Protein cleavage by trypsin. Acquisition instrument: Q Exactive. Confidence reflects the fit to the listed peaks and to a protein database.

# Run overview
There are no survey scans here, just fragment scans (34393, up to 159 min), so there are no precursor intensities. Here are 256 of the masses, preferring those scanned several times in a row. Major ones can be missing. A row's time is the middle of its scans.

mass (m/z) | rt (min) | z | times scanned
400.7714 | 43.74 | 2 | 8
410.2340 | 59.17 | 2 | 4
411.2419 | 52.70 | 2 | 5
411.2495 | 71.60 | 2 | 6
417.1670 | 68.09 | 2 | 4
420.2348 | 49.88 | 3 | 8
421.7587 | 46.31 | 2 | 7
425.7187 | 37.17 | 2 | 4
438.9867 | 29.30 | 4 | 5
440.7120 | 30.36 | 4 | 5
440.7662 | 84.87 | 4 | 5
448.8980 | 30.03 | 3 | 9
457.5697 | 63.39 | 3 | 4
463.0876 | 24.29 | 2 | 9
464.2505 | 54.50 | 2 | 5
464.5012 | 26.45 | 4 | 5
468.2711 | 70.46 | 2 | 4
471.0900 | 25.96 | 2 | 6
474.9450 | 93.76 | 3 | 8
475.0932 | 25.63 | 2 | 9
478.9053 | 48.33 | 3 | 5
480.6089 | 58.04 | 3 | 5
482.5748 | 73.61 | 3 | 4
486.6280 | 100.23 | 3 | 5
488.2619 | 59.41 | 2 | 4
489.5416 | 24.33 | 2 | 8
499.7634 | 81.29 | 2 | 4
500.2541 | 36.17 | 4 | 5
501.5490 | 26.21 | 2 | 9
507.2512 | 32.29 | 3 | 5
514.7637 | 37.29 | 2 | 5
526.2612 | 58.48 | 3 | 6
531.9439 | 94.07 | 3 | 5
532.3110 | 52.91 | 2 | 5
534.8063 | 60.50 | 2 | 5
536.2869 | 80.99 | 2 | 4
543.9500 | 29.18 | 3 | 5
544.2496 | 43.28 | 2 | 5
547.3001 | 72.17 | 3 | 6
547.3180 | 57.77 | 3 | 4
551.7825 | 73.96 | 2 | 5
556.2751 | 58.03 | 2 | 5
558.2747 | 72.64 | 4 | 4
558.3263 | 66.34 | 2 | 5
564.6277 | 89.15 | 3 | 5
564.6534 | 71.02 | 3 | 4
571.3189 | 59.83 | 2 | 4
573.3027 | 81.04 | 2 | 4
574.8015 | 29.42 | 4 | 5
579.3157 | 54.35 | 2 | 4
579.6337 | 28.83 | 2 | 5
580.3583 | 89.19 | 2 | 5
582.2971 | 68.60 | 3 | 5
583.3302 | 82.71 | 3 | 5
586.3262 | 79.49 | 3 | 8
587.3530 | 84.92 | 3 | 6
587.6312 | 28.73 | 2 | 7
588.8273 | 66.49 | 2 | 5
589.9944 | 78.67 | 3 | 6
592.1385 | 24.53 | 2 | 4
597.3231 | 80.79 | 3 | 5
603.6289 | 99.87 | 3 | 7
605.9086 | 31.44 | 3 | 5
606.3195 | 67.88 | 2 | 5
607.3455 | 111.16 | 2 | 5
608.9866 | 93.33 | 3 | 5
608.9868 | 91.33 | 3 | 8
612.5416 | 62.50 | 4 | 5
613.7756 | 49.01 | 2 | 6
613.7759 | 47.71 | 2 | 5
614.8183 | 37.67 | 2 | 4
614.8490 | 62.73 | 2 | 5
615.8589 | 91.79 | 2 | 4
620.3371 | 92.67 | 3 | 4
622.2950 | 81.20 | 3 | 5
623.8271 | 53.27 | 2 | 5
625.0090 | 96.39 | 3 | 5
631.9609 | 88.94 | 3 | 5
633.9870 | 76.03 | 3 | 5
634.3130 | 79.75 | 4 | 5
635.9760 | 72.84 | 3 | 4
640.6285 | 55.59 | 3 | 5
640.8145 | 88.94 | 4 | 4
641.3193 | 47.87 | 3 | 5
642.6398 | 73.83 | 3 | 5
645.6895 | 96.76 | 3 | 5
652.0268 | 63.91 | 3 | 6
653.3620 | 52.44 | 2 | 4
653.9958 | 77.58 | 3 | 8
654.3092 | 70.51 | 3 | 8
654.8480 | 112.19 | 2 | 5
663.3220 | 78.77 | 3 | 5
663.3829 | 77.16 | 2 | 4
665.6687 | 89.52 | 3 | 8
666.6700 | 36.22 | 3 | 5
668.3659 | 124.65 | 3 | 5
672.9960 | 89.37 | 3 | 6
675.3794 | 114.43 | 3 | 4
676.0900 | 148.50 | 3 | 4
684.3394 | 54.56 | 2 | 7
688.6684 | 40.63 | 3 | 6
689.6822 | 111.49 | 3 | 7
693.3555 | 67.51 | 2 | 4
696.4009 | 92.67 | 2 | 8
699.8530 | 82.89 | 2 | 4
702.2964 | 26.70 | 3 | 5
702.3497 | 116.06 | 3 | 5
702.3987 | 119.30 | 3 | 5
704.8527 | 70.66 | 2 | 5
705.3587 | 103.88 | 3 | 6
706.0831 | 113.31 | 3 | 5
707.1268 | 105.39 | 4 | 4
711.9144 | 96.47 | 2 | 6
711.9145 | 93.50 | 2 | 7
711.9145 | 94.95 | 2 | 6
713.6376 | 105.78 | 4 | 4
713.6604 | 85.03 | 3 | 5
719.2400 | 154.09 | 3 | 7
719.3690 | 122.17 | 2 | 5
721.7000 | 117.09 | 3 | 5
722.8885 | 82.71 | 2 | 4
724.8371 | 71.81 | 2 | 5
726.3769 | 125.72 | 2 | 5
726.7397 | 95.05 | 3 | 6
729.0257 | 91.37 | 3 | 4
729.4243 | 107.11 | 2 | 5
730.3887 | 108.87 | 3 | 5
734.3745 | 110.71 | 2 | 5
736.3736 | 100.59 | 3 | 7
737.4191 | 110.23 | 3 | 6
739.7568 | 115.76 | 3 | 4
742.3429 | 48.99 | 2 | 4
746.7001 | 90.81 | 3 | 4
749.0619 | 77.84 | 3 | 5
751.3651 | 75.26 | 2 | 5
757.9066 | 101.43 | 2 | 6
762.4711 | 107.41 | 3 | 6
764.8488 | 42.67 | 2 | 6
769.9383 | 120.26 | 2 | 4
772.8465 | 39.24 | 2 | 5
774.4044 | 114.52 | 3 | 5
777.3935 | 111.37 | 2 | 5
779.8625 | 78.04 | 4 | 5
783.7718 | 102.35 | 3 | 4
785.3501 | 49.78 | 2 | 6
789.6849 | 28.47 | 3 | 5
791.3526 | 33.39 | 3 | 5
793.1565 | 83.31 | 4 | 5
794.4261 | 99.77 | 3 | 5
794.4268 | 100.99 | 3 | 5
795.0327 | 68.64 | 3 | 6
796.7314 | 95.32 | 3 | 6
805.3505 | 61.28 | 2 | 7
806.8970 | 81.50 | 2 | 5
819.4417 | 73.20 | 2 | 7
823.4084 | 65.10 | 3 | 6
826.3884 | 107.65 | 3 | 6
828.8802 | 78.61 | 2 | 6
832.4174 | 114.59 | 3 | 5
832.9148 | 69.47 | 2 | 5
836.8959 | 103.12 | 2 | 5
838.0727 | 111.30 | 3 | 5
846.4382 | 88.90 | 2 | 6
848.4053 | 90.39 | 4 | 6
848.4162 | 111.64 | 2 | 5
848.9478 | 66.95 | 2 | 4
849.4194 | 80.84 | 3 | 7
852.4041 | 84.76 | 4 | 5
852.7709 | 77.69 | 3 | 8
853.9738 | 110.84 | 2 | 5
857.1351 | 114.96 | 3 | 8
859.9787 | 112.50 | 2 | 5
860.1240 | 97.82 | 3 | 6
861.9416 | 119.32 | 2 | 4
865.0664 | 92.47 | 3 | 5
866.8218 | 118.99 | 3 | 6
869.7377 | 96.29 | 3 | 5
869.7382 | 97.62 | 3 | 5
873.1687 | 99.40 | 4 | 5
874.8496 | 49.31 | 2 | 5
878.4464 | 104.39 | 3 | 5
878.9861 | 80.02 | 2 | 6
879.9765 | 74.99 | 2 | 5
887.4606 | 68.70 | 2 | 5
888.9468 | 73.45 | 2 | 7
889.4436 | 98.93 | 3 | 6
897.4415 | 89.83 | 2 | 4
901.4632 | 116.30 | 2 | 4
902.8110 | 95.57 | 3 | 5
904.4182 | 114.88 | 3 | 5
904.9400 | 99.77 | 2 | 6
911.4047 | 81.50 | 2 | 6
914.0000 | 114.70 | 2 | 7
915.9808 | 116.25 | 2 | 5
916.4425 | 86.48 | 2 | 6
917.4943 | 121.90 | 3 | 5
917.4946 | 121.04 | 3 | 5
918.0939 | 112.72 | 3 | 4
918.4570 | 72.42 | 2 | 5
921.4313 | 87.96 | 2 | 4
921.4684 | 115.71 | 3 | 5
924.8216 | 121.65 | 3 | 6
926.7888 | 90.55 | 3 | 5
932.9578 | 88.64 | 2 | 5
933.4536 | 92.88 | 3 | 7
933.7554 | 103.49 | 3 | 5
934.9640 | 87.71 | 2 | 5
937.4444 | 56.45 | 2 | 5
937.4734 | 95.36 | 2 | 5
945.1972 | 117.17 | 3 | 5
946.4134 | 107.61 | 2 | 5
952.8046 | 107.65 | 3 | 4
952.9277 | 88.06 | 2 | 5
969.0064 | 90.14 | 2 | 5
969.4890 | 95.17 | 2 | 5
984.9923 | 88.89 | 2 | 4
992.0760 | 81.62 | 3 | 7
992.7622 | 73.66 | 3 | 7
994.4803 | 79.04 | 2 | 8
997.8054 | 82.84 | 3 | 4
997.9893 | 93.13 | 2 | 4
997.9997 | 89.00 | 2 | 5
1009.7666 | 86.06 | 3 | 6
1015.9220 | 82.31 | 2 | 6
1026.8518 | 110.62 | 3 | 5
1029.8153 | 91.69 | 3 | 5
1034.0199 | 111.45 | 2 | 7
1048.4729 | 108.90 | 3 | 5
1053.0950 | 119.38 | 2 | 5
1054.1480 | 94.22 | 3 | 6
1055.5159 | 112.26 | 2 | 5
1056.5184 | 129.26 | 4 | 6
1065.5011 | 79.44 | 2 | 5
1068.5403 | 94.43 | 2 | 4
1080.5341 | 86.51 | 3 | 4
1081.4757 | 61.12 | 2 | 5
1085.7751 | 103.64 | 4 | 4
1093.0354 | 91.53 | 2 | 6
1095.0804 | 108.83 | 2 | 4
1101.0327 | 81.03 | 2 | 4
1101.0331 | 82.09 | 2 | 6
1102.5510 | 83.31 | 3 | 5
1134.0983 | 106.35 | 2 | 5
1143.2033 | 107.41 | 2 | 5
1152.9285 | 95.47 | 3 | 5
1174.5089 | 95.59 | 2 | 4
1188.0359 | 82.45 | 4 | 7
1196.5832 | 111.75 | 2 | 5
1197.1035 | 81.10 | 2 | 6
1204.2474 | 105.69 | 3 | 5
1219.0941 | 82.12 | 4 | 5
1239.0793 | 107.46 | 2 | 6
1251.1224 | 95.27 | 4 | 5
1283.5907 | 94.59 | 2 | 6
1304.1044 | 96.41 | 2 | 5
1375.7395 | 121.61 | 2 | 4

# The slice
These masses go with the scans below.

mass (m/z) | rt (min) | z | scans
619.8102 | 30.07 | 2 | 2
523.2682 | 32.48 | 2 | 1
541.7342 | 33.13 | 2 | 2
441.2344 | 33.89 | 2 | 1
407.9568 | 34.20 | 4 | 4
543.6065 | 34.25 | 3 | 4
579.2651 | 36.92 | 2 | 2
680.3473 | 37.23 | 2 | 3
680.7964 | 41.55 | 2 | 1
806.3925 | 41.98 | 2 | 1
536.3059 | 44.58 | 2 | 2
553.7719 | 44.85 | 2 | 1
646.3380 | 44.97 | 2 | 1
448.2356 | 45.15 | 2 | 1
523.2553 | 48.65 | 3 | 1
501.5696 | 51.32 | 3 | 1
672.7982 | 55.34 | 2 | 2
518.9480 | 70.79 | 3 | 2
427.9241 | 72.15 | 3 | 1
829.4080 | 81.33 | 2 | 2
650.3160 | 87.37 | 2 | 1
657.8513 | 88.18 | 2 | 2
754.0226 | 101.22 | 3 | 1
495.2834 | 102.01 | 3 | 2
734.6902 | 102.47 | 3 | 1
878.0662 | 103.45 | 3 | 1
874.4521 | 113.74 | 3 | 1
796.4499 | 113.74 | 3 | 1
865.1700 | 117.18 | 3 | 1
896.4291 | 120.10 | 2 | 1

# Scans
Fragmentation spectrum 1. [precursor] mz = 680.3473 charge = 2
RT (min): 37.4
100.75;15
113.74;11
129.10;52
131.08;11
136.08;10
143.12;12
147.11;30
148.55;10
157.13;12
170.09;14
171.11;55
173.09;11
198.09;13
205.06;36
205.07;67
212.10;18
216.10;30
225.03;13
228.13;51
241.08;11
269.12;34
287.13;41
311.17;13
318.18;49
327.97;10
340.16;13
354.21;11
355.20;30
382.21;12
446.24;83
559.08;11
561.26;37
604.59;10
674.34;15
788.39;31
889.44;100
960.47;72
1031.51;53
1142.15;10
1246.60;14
Peptide call: LGGTAATNLDGAGNK
How sure: 99%
Interpreted peaks: 129.10 y1-H2O, 143.12 a2, 147.11 y1, 171.11 b2, 173.09 internal TA, 198.09 internal TN-H2O, 216.10 internal TN, 228.13 b3, 269.12 internal ATN-H2O, 287.13 internal ATN, 311.17 b4-H2O, 318.18 y3, 382.21 b5-H2O, 446.24 y5, 561.26 y6, 674.34 y7, 788.39 y8, 889.44 y9, 960.47 y10, 1031.51 y11, 1246.60 y14

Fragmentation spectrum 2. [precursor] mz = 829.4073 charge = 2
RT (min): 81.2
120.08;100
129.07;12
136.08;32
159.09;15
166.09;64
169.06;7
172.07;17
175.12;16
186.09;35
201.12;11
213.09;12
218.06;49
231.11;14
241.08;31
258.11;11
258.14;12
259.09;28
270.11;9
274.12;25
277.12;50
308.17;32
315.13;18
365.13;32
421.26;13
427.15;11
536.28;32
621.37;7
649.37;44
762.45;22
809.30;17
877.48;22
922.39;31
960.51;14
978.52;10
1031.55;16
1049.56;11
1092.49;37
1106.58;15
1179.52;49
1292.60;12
Peptide call: VAHLDILDTAGQEEF
How sure: 99%
Interpreted peaks: 120.08 F immonium, 129.07 internal AG, 166.09 y1, 186.09 internal GQ, 241.08 internal EE-H2O, 258.11 internal QE, 259.09 internal EE, 277.12 y2-H2O, 308.17 b3, 315.13 internal GQE, 421.26 b4, 536.28 b5, 621.37 a6, 649.37 b6, 762.45 b7, 877.48 b8, 960.51 b9-H2O, 978.52 b9, 1031.55 b10-H2O, 1049.56 b10, 1106.58 b11

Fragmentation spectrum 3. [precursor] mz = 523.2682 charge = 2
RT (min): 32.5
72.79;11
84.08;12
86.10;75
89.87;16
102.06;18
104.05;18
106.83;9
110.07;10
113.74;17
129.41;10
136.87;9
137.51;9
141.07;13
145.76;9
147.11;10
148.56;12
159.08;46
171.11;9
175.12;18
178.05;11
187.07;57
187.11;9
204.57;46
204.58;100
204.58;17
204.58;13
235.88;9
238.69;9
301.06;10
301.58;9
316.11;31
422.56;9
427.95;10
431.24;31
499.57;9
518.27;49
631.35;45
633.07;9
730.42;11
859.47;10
Peptide call: GEEVLSGAQR
How sure: 99%
Interpreted peaks: 86.10 L/I immonium, 102.06 E immonium, 159.08 a2, 175.12 y1, 187.07 b2, 316.11 b3, 431.24 y4, 518.27 y5, 631.35 y6, 730.42 y7, 859.47 y8

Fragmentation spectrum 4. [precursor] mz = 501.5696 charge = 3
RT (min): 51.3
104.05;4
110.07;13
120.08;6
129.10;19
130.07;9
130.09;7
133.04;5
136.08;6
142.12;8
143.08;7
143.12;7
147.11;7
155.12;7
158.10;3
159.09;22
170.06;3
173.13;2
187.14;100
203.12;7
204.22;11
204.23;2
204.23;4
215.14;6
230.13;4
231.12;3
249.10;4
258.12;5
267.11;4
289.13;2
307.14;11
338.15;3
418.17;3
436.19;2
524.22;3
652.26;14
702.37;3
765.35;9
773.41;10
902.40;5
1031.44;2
Peptide call: TIWAEHISEEC(+57.02)K
How sure: 99%
Interpreted peaks: 110.07 H immonium, 129.10 y1-H2O, 130.09 y1-NH3, 133.04 C(cam) immonium, 147.11 y1, 159.09 W immonium, 187.14 a2, 215.14 b2, 230.13 internal WA-CO, 249.10 internal EH-H2O, 258.12 internal WA, 267.11 internal EH, 289.13 y2-H2O, 307.14 y2, 338.15 internal AEH, 418.17 y3-H2O, 436.19 y3, 524.22 internal WAEH, 652.26 y5, 765.35 y6, 902.40 y7, 1031.44 y8

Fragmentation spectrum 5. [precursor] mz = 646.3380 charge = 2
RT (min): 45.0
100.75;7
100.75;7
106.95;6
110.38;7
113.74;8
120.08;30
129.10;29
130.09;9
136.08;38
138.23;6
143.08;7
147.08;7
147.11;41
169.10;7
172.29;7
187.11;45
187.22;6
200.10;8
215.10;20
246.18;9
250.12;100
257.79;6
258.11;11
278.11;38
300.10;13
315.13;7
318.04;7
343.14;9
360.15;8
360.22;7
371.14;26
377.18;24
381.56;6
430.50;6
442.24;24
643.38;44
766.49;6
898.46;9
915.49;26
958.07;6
Peptide call: NYVSNAPSVNVK
How sure: 90%
Interpreted peaks: 129.10 y1-H2O, 130.09 y1-NH3, 136.08 Y immonium, 147.11 y1, 169.10 internal AP, 187.11 internal VS, 246.18 y2, 250.12 a2, 278.11 b2, 360.15 b3-NH3, 360.22 y3, 377.18 b3, 643.38 y6, 898.46 y9-NH3, 915.49 y9

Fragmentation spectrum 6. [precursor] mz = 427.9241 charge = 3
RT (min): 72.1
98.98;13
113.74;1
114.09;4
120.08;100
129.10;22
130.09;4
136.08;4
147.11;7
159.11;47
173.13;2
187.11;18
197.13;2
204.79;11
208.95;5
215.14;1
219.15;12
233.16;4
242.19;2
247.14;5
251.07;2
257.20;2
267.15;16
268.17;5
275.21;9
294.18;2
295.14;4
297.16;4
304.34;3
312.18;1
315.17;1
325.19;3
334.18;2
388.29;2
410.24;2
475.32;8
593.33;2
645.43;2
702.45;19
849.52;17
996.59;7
Peptide call: VSVFFGGISIKK
How sure: 99%
Interpreted peaks: 120.08 F immonium, 129.10 y1-H2O, 130.09 y1-NH3, 147.11 y1, 159.11 a2, 187.11 b2, 219.15 internal VF-CO, 242.19 internal IK, 247.14 internal VF, 257.20 y2-H2O, 267.15 internal FF-CO, 268.17 b3-H2O, 275.21 y2, 295.14 internal FF, 315.17 internal GGIS, 334.18 internal SVF, 388.29 y3, 475.32 y4, 645.43 y6, 702.45 y7, 849.52 y8, 996.59 y9

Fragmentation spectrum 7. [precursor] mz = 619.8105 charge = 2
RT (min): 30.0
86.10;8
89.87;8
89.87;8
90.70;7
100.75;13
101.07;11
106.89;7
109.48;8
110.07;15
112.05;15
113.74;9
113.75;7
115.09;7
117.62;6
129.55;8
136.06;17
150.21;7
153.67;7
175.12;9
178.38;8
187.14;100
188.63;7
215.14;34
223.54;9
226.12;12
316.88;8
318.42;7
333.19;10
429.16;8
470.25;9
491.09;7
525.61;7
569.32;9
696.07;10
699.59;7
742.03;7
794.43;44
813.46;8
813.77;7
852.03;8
Peptide call: TLDDPQVHASR
How sure: 99%
Interpreted peaks: 86.10 L/I immonium, 101.07 Q immonium, 110.07 H immonium, 175.12 y1, 187.14 a2, 215.14 b2, 226.12 internal PQ, 333.19 y3, 470.25 y4, 569.32 y5, 794.43 y7

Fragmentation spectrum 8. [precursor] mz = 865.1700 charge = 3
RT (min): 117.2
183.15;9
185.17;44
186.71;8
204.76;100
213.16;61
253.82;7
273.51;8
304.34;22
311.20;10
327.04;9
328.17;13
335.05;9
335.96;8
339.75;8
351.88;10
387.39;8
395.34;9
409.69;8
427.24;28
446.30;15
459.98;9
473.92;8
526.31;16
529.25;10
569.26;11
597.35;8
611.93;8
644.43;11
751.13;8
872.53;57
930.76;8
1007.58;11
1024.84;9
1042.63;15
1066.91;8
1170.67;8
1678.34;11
Peptide call: not identified

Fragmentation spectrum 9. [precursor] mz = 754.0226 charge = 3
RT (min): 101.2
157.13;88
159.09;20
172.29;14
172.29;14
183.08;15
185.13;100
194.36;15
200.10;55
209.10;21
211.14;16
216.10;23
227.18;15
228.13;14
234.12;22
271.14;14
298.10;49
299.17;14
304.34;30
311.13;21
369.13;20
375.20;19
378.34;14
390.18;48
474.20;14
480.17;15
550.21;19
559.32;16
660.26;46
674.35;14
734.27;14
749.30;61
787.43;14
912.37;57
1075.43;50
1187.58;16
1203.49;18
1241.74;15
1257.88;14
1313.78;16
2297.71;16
Peptide call: ALLNFVEAQAQYYAQC(+57.02)HAY
How sure: 99%
Interpreted peaks: 157.13 a2, 185.13 b2, 200.10 internal AQ, 209.10 internal HA, 227.18 internal LL, 228.13 internal LN, 271.14 internal AQA, 298.10 internal C(+57.02)H, 369.13 internal C(+57.02)HA, 375.20 internal LNF, 390.18 y3, 550.21 y4, 559.32 b5, 749.30 y6, 787.43 b7, 912.37 y7, 1075.43 y8, 1203.49 y9

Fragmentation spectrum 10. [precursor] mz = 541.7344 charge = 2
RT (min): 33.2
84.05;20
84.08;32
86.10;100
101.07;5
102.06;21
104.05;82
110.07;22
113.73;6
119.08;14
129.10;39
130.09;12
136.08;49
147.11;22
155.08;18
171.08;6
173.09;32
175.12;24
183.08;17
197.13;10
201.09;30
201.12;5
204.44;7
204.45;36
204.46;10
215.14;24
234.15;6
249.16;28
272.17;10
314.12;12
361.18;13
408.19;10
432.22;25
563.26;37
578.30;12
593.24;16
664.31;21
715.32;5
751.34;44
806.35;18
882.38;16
Peptide call: EAMSTMAGER
How sure: 99%
Interpreted peaks: 84.05 E-H2O immonium, 102.06 a1, 104.05 M immonium, 173.09 a2, 175.12 y1, 183.08 b2-H2O, 201.09 b2, 314.12 b3-H2O, 361.18 y3, 432.22 y4, 563.26 y5, 664.31 y6, 751.34 y7, 882.38 y8

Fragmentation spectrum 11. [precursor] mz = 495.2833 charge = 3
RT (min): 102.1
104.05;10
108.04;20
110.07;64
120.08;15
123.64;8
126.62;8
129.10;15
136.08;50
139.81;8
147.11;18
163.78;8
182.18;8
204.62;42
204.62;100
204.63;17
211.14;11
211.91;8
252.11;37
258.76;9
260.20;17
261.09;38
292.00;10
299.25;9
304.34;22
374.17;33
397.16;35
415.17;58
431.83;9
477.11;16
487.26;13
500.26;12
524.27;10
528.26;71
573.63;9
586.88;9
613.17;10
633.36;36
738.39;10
Peptide call: HNYLPLIMEILK
How sure: 99%
Interpreted peaks: 104.05 M immonium, 110.07 H immonium, 129.10 y1-H2O, 136.08 Y immonium, 147.11 y1, 211.14 internal LP, 252.11 b2, 260.20 y2, 261.09 internal ME, 374.17 internal IME, 397.16 b3-H2O, 415.17 b3, 487.26 internal LIME, 500.26 a4, 528.26 b4, 633.36 y5, 738.39 b6

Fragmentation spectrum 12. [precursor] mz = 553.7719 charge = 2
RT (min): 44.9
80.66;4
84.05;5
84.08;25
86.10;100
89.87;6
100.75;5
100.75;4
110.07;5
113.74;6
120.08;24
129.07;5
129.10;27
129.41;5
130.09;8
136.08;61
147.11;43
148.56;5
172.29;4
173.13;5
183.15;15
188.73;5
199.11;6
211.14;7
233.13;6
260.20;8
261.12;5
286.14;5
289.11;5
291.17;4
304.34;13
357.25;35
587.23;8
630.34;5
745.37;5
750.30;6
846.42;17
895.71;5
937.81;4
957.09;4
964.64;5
Peptide call: YPTDSADPLK
How sure: 99%
Interpreted peaks: 84.08 K-NH3 immonium, 86.10 L/I immonium, 129.10 y1-H2O, 130.09 y1-NH3, 136.08 Y immonium, 147.11 y1, 183.15 internal PL-CO, 199.11 internal PT, 211.14 internal PL, 233.13 a2, 260.20 y2, 261.12 b2, 357.25 y3, 587.23 internal PTDSAD, 630.34 y6, 745.37 y7, 750.30 b7, 846.42 y8

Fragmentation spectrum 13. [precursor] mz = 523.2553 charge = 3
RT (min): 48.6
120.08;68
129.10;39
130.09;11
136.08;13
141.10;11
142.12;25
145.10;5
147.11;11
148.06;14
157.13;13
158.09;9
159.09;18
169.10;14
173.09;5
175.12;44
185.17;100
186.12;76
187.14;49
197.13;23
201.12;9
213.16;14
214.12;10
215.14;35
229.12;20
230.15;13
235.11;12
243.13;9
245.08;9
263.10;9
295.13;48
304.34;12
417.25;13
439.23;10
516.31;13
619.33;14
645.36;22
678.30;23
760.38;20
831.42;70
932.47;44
Peptide call: LVDESDRQWYTR
How sure: 90%
Interpreted peaks: 136.08 Y immonium, 158.09 y1-NH3, 159.09 W immonium, 175.12 y1, 185.17 a2, 213.16 b2, 439.23 y3, 678.30 y10^2+

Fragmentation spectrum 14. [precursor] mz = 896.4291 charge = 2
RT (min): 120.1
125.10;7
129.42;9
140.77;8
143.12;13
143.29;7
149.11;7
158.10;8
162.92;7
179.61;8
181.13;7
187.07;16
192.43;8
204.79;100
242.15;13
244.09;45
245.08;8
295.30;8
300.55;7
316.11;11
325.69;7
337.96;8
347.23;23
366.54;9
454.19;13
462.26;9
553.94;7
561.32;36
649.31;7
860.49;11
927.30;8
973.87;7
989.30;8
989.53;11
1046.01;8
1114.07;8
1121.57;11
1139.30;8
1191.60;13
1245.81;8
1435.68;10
Peptide call: GEGLDEAMEWLVDSLK
How sure: 99%
Interpreted peaks: 187.07 b2, 244.09 b3, 316.11 internal DEA, 347.23 y3, 454.19 b5-H2O, 462.26 y4, 561.32 y5, 860.49 y7, 989.53 y8, 1191.60 y10, 1435.68 y12

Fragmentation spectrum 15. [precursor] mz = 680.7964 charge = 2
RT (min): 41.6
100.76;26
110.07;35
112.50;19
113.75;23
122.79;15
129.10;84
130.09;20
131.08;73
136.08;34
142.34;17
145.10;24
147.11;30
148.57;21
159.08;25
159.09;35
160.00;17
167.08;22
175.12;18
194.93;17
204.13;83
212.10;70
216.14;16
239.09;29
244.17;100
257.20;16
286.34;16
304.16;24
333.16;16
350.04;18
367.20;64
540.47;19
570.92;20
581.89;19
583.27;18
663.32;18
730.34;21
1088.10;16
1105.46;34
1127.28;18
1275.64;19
Peptide call: SAPNNM(+15.99)FSEYGK
How sure: 99%
Interpreted peaks: 129.10 y1-H2O, 130.09 y1-NH3, 131.08 a2, 136.08 Y immonium, 147.11 y1, 159.08 b2, 204.13 y2, 367.20 y3, 583.27 y5, 730.34 y6, 1105.46 y9

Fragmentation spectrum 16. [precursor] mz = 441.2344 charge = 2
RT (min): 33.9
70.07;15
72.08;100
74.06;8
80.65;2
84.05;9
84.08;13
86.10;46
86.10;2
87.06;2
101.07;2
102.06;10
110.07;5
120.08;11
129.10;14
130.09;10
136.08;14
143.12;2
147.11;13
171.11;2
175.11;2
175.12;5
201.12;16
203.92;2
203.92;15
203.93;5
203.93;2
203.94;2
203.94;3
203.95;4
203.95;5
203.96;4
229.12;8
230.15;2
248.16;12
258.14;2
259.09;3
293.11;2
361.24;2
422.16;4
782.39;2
Peptide call: VEEYITK
How sure: 99%
Interpreted peaks: 72.08 V immonium, 74.06 T immonium, 84.05 E-H2O immonium, 84.08 K-NH3 immonium, 86.10 L/I immonium, 102.06 E immonium, 129.10 y1-H2O, 130.09 y1-NH3, 136.08 Y immonium, 147.11 y1, 201.12 a2, 229.12 b2, 230.15 y2-H2O, 248.16 y2, 259.09 internal EE, 293.11 internal EY, 361.24 y3, 422.16 internal EEY, 782.39 y6

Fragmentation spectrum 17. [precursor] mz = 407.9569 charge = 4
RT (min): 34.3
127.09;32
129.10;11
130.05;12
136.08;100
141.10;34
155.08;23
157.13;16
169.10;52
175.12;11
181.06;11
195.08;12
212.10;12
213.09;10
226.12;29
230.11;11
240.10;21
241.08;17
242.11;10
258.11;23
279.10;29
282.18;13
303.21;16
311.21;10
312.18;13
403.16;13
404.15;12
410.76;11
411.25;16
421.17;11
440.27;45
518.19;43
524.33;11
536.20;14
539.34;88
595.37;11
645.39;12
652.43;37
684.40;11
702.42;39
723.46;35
Peptide call: QEYDESGPAIVHRK
How sure: 99%
Interpreted peaks: 127.09 internal GP-CO, 129.10 y1-H2O, 136.08 Y immonium, 141.10 internal PA-CO, 155.08 internal GP, 169.10 internal PA, 226.12 internal GPA, 230.11 a2, 240.10 b2-H2O, 241.08 b2-NH3, 242.11 internal SGP, 258.11 b2, 279.10 internal YD, 282.18 internal PAI, 303.21 y2, 403.16 b3-H2O, 404.15 b3-NH3, 410.76 y7^2+, 421.17 b3, 440.27 y3, 518.19 b4-H2O, 536.20 b4, 539.34 y4, 652.43 y5, 723.46 y6

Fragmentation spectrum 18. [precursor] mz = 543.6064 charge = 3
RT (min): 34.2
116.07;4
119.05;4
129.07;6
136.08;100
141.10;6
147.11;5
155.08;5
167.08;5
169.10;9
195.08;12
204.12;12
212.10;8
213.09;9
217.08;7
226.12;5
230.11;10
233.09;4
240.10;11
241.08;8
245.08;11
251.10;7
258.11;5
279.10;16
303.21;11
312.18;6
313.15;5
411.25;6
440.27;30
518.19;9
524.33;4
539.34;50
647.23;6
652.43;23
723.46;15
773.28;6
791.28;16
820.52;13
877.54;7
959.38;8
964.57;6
The same neutral mass as scan 17, at another charge and at about the same time. Shared peaks include scan 17's b2, y2, y3, y4, y5 and y6.
Peptide call: QEYDESGPAIVHRK
How sure: 99%
Interpreted peaks: 136.08 Y immonium, 141.10 internal PA-CO, 147.11 y1, 155.08 internal GP, 169.10 internal PA, 217.08 internal ES, 226.12 internal GPA, 230.11 a2, 240.10 b2-H2O, 241.08 b2-NH3, 245.08 internal DE, 251.10 internal YD-CO, 258.11 b2, 279.10 internal YD, 303.21 y2, 313.15 internal SGPA, 440.27 y3, 518.19 b4-H2O, 539.34 y4, 647.23 b5-H2O, 652.43 y5, 723.46 y6, 791.28 b7-H2O, 820.52 y7, 877.54 y8, 959.38 b9-H2O, 964.57 y9

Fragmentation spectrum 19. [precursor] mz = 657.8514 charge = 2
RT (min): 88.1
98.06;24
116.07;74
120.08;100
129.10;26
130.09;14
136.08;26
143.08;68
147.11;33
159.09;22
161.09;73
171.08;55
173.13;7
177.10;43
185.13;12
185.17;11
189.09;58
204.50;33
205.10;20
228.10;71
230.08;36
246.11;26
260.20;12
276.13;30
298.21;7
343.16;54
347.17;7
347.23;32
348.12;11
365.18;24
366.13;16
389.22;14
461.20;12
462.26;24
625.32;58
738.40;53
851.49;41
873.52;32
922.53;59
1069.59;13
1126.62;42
Peptide call: STGFALIYDSLK
How sure: 99%
Interpreted peaks: 120.08 F immonium, 129.10 y1-H2O, 130.09 y1-NH3, 136.08 Y immonium, 147.11 y1, 161.09 a2, 171.08 b2-H2O, 177.10 internal GF-CO, 185.13 internal AL, 189.09 b2, 205.10 internal GF, 228.10 b3-H2O, 246.11 b3, 260.20 y2, 276.13 internal GFA, 298.21 internal ALI, 347.23 y3, 348.12 internal YDS-H2O, 366.13 internal YDS, 389.22 internal GFAL, 462.26 y4, 625.32 y5, 738.40 y6, 851.49 y7, 922.53 y8, 1069.59 y9, 1126.62 y10

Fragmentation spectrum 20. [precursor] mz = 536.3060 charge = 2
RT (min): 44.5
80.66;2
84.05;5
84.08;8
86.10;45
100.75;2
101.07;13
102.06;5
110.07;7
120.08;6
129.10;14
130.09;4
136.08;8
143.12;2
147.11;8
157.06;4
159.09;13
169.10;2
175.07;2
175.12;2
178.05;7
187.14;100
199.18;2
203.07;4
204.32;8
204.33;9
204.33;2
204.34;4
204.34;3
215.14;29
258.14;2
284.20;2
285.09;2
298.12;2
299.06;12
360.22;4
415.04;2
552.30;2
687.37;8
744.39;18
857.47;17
Peptide call: TILGPTENVK
How sure: 99%
Interpreted peaks: 84.05 E-H2O immonium, 84.08 K-NH3 immonium, 86.10 L/I immonium, 102.06 E immonium, 129.10 y1-H2O, 130.09 y1-NH3, 147.11 y1, 187.14 a2, 215.14 b2, 284.20 internal ILG, 360.22 y3, 687.37 y6, 744.39 y7, 857.47 y8

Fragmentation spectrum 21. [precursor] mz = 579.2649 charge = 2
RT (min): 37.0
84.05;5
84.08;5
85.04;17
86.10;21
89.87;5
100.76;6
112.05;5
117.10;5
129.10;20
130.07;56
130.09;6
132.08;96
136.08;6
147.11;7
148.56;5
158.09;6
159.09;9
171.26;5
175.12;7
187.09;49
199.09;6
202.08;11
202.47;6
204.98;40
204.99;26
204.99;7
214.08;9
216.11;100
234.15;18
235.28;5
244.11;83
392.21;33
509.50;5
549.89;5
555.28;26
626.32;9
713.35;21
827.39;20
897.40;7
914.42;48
Peptide call: GWSNSAYGTSK
How sure: 99%
Interpreted peaks: 84.08 K-NH3 immonium, 129.10 y1-H2O, 130.09 y1-NH3, 136.08 Y immonium, 147.11 y1, 159.09 W immonium, 202.08 internal SN, 216.11 a2, 234.15 y2, 244.11 b2, 392.21 y4, 555.28 y5, 626.32 y6, 713.35 y7, 827.39 y8, 897.40 y9-NH3, 914.42 y9

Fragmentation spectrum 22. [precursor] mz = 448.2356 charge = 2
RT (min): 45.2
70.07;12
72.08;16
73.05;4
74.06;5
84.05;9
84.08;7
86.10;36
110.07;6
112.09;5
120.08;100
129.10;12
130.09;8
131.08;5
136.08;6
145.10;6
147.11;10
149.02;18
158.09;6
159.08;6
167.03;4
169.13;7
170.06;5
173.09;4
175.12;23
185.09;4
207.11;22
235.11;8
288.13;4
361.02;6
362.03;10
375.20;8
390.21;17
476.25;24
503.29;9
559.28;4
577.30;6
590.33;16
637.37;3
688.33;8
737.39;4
Peptide call: SAFATVSGR
How sure: 65%
Interpreted peaks: 72.08 V immonium, 74.06 T immonium, 112.09 R-NH3 immonium, 120.08 F immonium, 131.08 a2, 145.10 internal AT-CO, 158.09 y1-NH3, 159.08 b2, 173.09 internal AT, 175.12 y1, 288.13 b3-H2O, 559.28 b6-H2O, 577.30 b6, 590.33 y6, 737.39 y7

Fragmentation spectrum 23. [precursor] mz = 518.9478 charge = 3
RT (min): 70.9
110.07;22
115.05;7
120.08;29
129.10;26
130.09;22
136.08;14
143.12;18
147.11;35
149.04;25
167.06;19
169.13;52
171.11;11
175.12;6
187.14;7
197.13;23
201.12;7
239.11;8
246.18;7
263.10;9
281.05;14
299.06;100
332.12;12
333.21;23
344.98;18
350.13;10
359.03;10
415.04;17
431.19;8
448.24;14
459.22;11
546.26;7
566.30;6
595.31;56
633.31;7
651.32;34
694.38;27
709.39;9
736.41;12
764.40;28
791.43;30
Peptide call: GGQTHLGLPVFDSVK
How sure: 99%
Interpreted peaks: 110.07 H immonium, 115.05 b2, 120.08 F immonium, 129.10 y1-H2O, 130.09 y1-NH3, 143.12 internal LG-CO, 147.11 y1, 169.13 internal PV-CO, 171.11 internal LG, 197.13 internal PV, 239.11 internal TH, 246.18 y2, 263.10 internal FD, 332.12 internal FDS-H2O, 333.21 y3, 350.13 internal FDS, 448.24 y4, 459.22 internal PVFD, 546.26 internal PVFDS, 595.31 y5, 633.31 b7-H2O, 651.32 b7, 694.38 y6, 736.41 a8, 764.40 b8, 791.43 y7

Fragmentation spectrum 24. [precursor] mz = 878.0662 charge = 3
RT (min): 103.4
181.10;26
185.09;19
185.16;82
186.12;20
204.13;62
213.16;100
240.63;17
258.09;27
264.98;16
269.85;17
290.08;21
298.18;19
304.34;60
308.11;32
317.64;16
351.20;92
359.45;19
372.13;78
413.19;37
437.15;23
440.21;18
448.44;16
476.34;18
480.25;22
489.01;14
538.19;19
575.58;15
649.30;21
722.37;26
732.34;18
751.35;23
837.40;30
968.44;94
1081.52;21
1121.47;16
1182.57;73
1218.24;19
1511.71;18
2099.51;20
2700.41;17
Peptide call: VLFC(+57.02)ETPC(+57.02)NPTMTLMDLEEFGK
How sure: 99%
Interpreted peaks: 185.16 a2, 186.12 y2-H2O, 204.13 y2, 213.16 b2, 240.63 y4^2+, 258.09 internal PC(+57.02), 290.08 internal C(+57.02)E, 308.11 internal FC(+57.02), 351.20 y3, 372.13 internal PC(+57.02)N, 437.15 internal FC(+57.02)E, 480.25 y4, 538.19 internal FC(+57.02)ET, 649.30 b5, 722.37 y6, 732.34 b6-H2O, 837.40 y7, 968.44 y8, 1081.52 y9, 1121.47 b9, 1182.57 y10, 1511.71 y13

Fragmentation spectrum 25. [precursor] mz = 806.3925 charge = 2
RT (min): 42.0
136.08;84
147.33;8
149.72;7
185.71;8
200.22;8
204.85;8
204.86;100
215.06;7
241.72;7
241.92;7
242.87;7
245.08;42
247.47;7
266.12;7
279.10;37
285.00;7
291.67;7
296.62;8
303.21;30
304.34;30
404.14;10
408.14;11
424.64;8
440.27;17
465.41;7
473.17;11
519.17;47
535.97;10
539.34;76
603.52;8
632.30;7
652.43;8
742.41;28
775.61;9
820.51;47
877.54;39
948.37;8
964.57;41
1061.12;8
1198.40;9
Relative to scan 18, the neutral mass is about 17.03 Da lighter. The peaks in common include that scan's y2, y3, y4, y5, y7, y8 and y9.
Peptide call: (-17.03)-QEYDESGPAIVHRK
How sure: 99%
Interpreted peaks: 136.08 Y immonium, 245.08 internal DE, 279.10 internal YD, 303.21 y2, 404.14 b3, 408.14 internal EYD, 440.27 y3, 519.17 b4, 539.34 y4, 652.43 y5, 820.51 y7, 877.54 y8, 964.57 y9

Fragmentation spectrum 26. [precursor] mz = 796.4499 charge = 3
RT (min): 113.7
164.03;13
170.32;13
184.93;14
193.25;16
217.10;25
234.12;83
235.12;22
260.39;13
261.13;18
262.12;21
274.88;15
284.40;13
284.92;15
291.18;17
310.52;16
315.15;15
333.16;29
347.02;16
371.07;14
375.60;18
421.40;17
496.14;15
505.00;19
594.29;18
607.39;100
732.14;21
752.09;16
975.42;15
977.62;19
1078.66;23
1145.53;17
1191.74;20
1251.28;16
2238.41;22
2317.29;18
Peptide call: NFATNTLGTYILTSGLIPHLLK
How sure: 90%
Interpreted peaks: 234.12 a2, 235.12 internal PH, 262.12 b2, 315.15 b3-H2O, 333.16 b3, 607.39 y5, 977.62 y9, 1078.66 y10, 1191.74 y11

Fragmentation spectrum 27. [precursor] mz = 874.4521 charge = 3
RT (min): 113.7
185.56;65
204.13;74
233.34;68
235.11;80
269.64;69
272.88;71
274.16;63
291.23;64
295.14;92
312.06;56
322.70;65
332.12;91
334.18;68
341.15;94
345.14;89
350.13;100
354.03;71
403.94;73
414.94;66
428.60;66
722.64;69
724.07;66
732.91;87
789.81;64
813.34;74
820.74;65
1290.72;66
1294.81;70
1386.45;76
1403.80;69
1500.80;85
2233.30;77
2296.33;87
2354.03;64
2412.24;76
Peptide call: FSDAASIPENWLTAYQLLHFLGK
How sure: 60%
Interpreted peaks: 204.13 y2, 235.11 b2, 332.12 b3-H2O, 350.13 b3, 1290.72 y11, 1403.80 y12

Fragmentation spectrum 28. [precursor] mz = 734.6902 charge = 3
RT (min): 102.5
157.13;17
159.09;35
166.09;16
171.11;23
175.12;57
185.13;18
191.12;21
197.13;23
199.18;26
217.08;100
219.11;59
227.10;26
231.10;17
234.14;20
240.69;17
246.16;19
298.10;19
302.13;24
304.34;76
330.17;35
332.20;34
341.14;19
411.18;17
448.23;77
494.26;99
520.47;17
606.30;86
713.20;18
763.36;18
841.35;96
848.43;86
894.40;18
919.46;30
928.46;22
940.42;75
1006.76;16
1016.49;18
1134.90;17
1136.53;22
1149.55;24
Peptide call: C(+57.02)HLATEEVITEAIESAMAAR
How sure: 99%
Interpreted peaks: 157.13 internal LA-CO, 175.12 y1, 185.13 internal LA, 217.08 internal ES, 231.10 internal TE, 246.16 y2, 298.10 b2, 302.13 internal ATE, 330.17 internal IES, 411.18 b3, 448.23 y4, 606.30 y6, 841.35 b7, 848.43 y8, 919.46 y9, 940.42 b8, 1136.53 b10-H2O, 1149.55 y11

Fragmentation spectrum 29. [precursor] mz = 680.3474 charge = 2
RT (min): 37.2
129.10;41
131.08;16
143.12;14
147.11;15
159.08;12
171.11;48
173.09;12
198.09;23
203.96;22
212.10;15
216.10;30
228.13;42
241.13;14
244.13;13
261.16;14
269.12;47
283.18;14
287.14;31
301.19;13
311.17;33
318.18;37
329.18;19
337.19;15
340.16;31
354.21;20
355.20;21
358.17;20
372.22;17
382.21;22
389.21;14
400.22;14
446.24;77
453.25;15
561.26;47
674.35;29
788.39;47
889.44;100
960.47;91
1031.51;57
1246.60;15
Same precursor as scan 1 and at about the same time. The peaks in common include scan 1's y5, y6, y7, y8, y9, y10, y11 and y14.
Peptide call: LGGTAATNLDGAGNK
How sure: 99%
Interpreted peaks: 129.10 y1-H2O, 131.08 internal GT-CO, 143.12 a2, 147.11 y1, 159.08 internal GT, 171.11 b2, 173.09 internal TA, 198.09 internal TN-H2O, 216.10 internal TN, 228.13 b3, 244.13 y2-NH3, 261.16 y2, 269.12 internal ATN-H2O, 287.14 internal ATN, 301.19 a4, 311.17 b4-H2O, 318.18 y3, 329.18 b4, 358.17 internal AATN, 372.22 a5, 382.21 b5-H2O, 389.21 y4, 400.22 b5, 446.24 y5, 453.25 b6-H2O, 561.26 y6, 674.35 y7, 788.39 y8, 889.44 y9, 960.47 y10, 1031.51 y11, 1246.60 y14

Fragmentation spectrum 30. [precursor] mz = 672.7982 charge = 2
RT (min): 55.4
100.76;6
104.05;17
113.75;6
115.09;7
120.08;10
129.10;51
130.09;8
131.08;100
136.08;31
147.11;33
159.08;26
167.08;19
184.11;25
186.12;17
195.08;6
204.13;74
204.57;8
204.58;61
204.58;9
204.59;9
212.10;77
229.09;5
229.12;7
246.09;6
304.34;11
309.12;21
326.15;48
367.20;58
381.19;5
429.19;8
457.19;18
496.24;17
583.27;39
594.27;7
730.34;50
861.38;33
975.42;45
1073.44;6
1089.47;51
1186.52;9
Against scan 15, this peptide measures about 16.00 Da lighter. The peaks in common include that scan's b2, y1, y2, y3, y5 and y6. Moved by the same mass: that scan's y9 to 1089.47.
Peptide call: SAPNNMFSEYGK
How sure: 99%
Interpreted peaks: 104.05 M immonium, 120.08 F immonium, 129.10 y1-H2O, 130.09 y1-NH3, 131.08 a2, 136.08 Y immonium, 147.11 y1, 159.08 b2, 184.11 internal PN-CO, 186.12 y2-H2O, 204.13 y2, 212.10 internal PN, 229.09 internal NN, 246.09 internal NM, 326.15 internal PNN, 367.20 y3, 457.19 internal PNNM, 496.24 y4, 583.27 y5, 730.34 y6, 861.38 y7, 975.42 y8, 1089.47 y9, 1186.52 y10

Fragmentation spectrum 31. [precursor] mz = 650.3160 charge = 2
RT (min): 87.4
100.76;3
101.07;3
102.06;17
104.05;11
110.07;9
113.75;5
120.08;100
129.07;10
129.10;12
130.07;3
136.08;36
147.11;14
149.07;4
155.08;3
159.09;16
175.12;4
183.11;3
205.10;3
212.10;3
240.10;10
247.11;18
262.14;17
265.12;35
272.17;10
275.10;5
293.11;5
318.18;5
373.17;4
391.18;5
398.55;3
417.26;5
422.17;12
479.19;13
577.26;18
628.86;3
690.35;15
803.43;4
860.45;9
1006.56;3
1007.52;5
Peptide call: EYFGLLWEDK
How sure: 99%
Interpreted peaks: 102.06 a1, 120.08 F immonium, 129.10 y1-H2O, 136.08 Y immonium, 147.11 y1, 159.09 W immonium, 205.10 internal FG, 262.14 y2, 265.12 a2, 275.10 b2-H2O, 293.11 b2, 318.18 internal FGL, 373.17 y3-H2O, 391.18 y3, 422.17 b3-H2O, 479.19 b4-H2O, 577.26 y4, 690.35 y5, 803.43 y6, 860.45 y7, 1007.52 y8

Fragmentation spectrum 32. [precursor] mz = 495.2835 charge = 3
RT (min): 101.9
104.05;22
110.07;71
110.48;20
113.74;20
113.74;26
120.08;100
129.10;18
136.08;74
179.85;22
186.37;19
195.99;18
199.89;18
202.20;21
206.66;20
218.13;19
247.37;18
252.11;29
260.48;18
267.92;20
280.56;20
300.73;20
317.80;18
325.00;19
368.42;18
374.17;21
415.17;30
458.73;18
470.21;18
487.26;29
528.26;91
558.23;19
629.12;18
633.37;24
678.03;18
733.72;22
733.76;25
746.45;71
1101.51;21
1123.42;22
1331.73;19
Same precursor as scan 11 and at about the same time. The peaks in common include that scan's b2, b3, b4 and y5.
Peptide call: HNYLPLIMEILK
How sure: 90%
Interpreted peaks: 104.05 M immonium, 110.07 H immonium, 129.10 y1-H2O, 136.08 Y immonium, 252.11 b2, 374.17 internal IME, 415.17 b3, 487.26 internal LIME, 528.26 b4, 633.37 y5, 746.45 y6

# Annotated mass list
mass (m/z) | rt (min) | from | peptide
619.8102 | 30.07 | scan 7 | TLDDPQVHASR
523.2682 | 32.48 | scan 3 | GEEVLSGAQR
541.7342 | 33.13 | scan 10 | EAMSTMAGER
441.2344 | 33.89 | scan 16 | VEEYITK
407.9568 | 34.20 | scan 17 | QEYDESGPAIVHRK
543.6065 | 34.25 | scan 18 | QEYDESGPAIVHRK
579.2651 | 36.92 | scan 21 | GWSNSAYGTSK
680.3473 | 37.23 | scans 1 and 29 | LGGTAATNLDGAGNK
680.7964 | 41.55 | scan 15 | SAPNNM(+15.99)FSEYGK
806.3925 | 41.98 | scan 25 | (-17.03)-QEYDESGPAIVHRK
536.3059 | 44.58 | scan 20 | TILGPTENVK
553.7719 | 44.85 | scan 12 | YPTDSADPLK
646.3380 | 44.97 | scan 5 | NYVSNAPSVNVK
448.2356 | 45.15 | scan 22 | SAFATVSGR (uncertain)
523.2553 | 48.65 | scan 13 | LVDESDRQWYTR
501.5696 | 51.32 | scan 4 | TIWAEHISEEC(+57.02)K
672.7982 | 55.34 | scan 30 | SAPNNMFSEYGK
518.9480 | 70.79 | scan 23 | GGQTHLGLPVFDSVK
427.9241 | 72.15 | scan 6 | VSVFFGGISIKK
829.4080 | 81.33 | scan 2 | VAHLDILDTAGQEEF
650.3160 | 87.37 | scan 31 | EYFGLLWEDK
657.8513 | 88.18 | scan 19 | STGFALIYDSLK
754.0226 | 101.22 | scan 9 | ALLNFVEAQAQYYAQC(+57.02)HAY
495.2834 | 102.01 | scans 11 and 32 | HNYLPLIMEILK
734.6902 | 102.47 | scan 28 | C(+57.02)HLATEEVITEAIESAMAAR
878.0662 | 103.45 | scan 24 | VLFC(+57.02)ETPC(+57.02)NPTMTLMDLEEFGK
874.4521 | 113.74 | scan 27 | FSDAASIPENWLTAYQLLHFLGK (uncertain)
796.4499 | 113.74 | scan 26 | NFATNTLGTYILTSGLIPHLLK
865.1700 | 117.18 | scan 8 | unlabelled
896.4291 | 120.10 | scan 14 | GEGLDEAMEWLVDSLK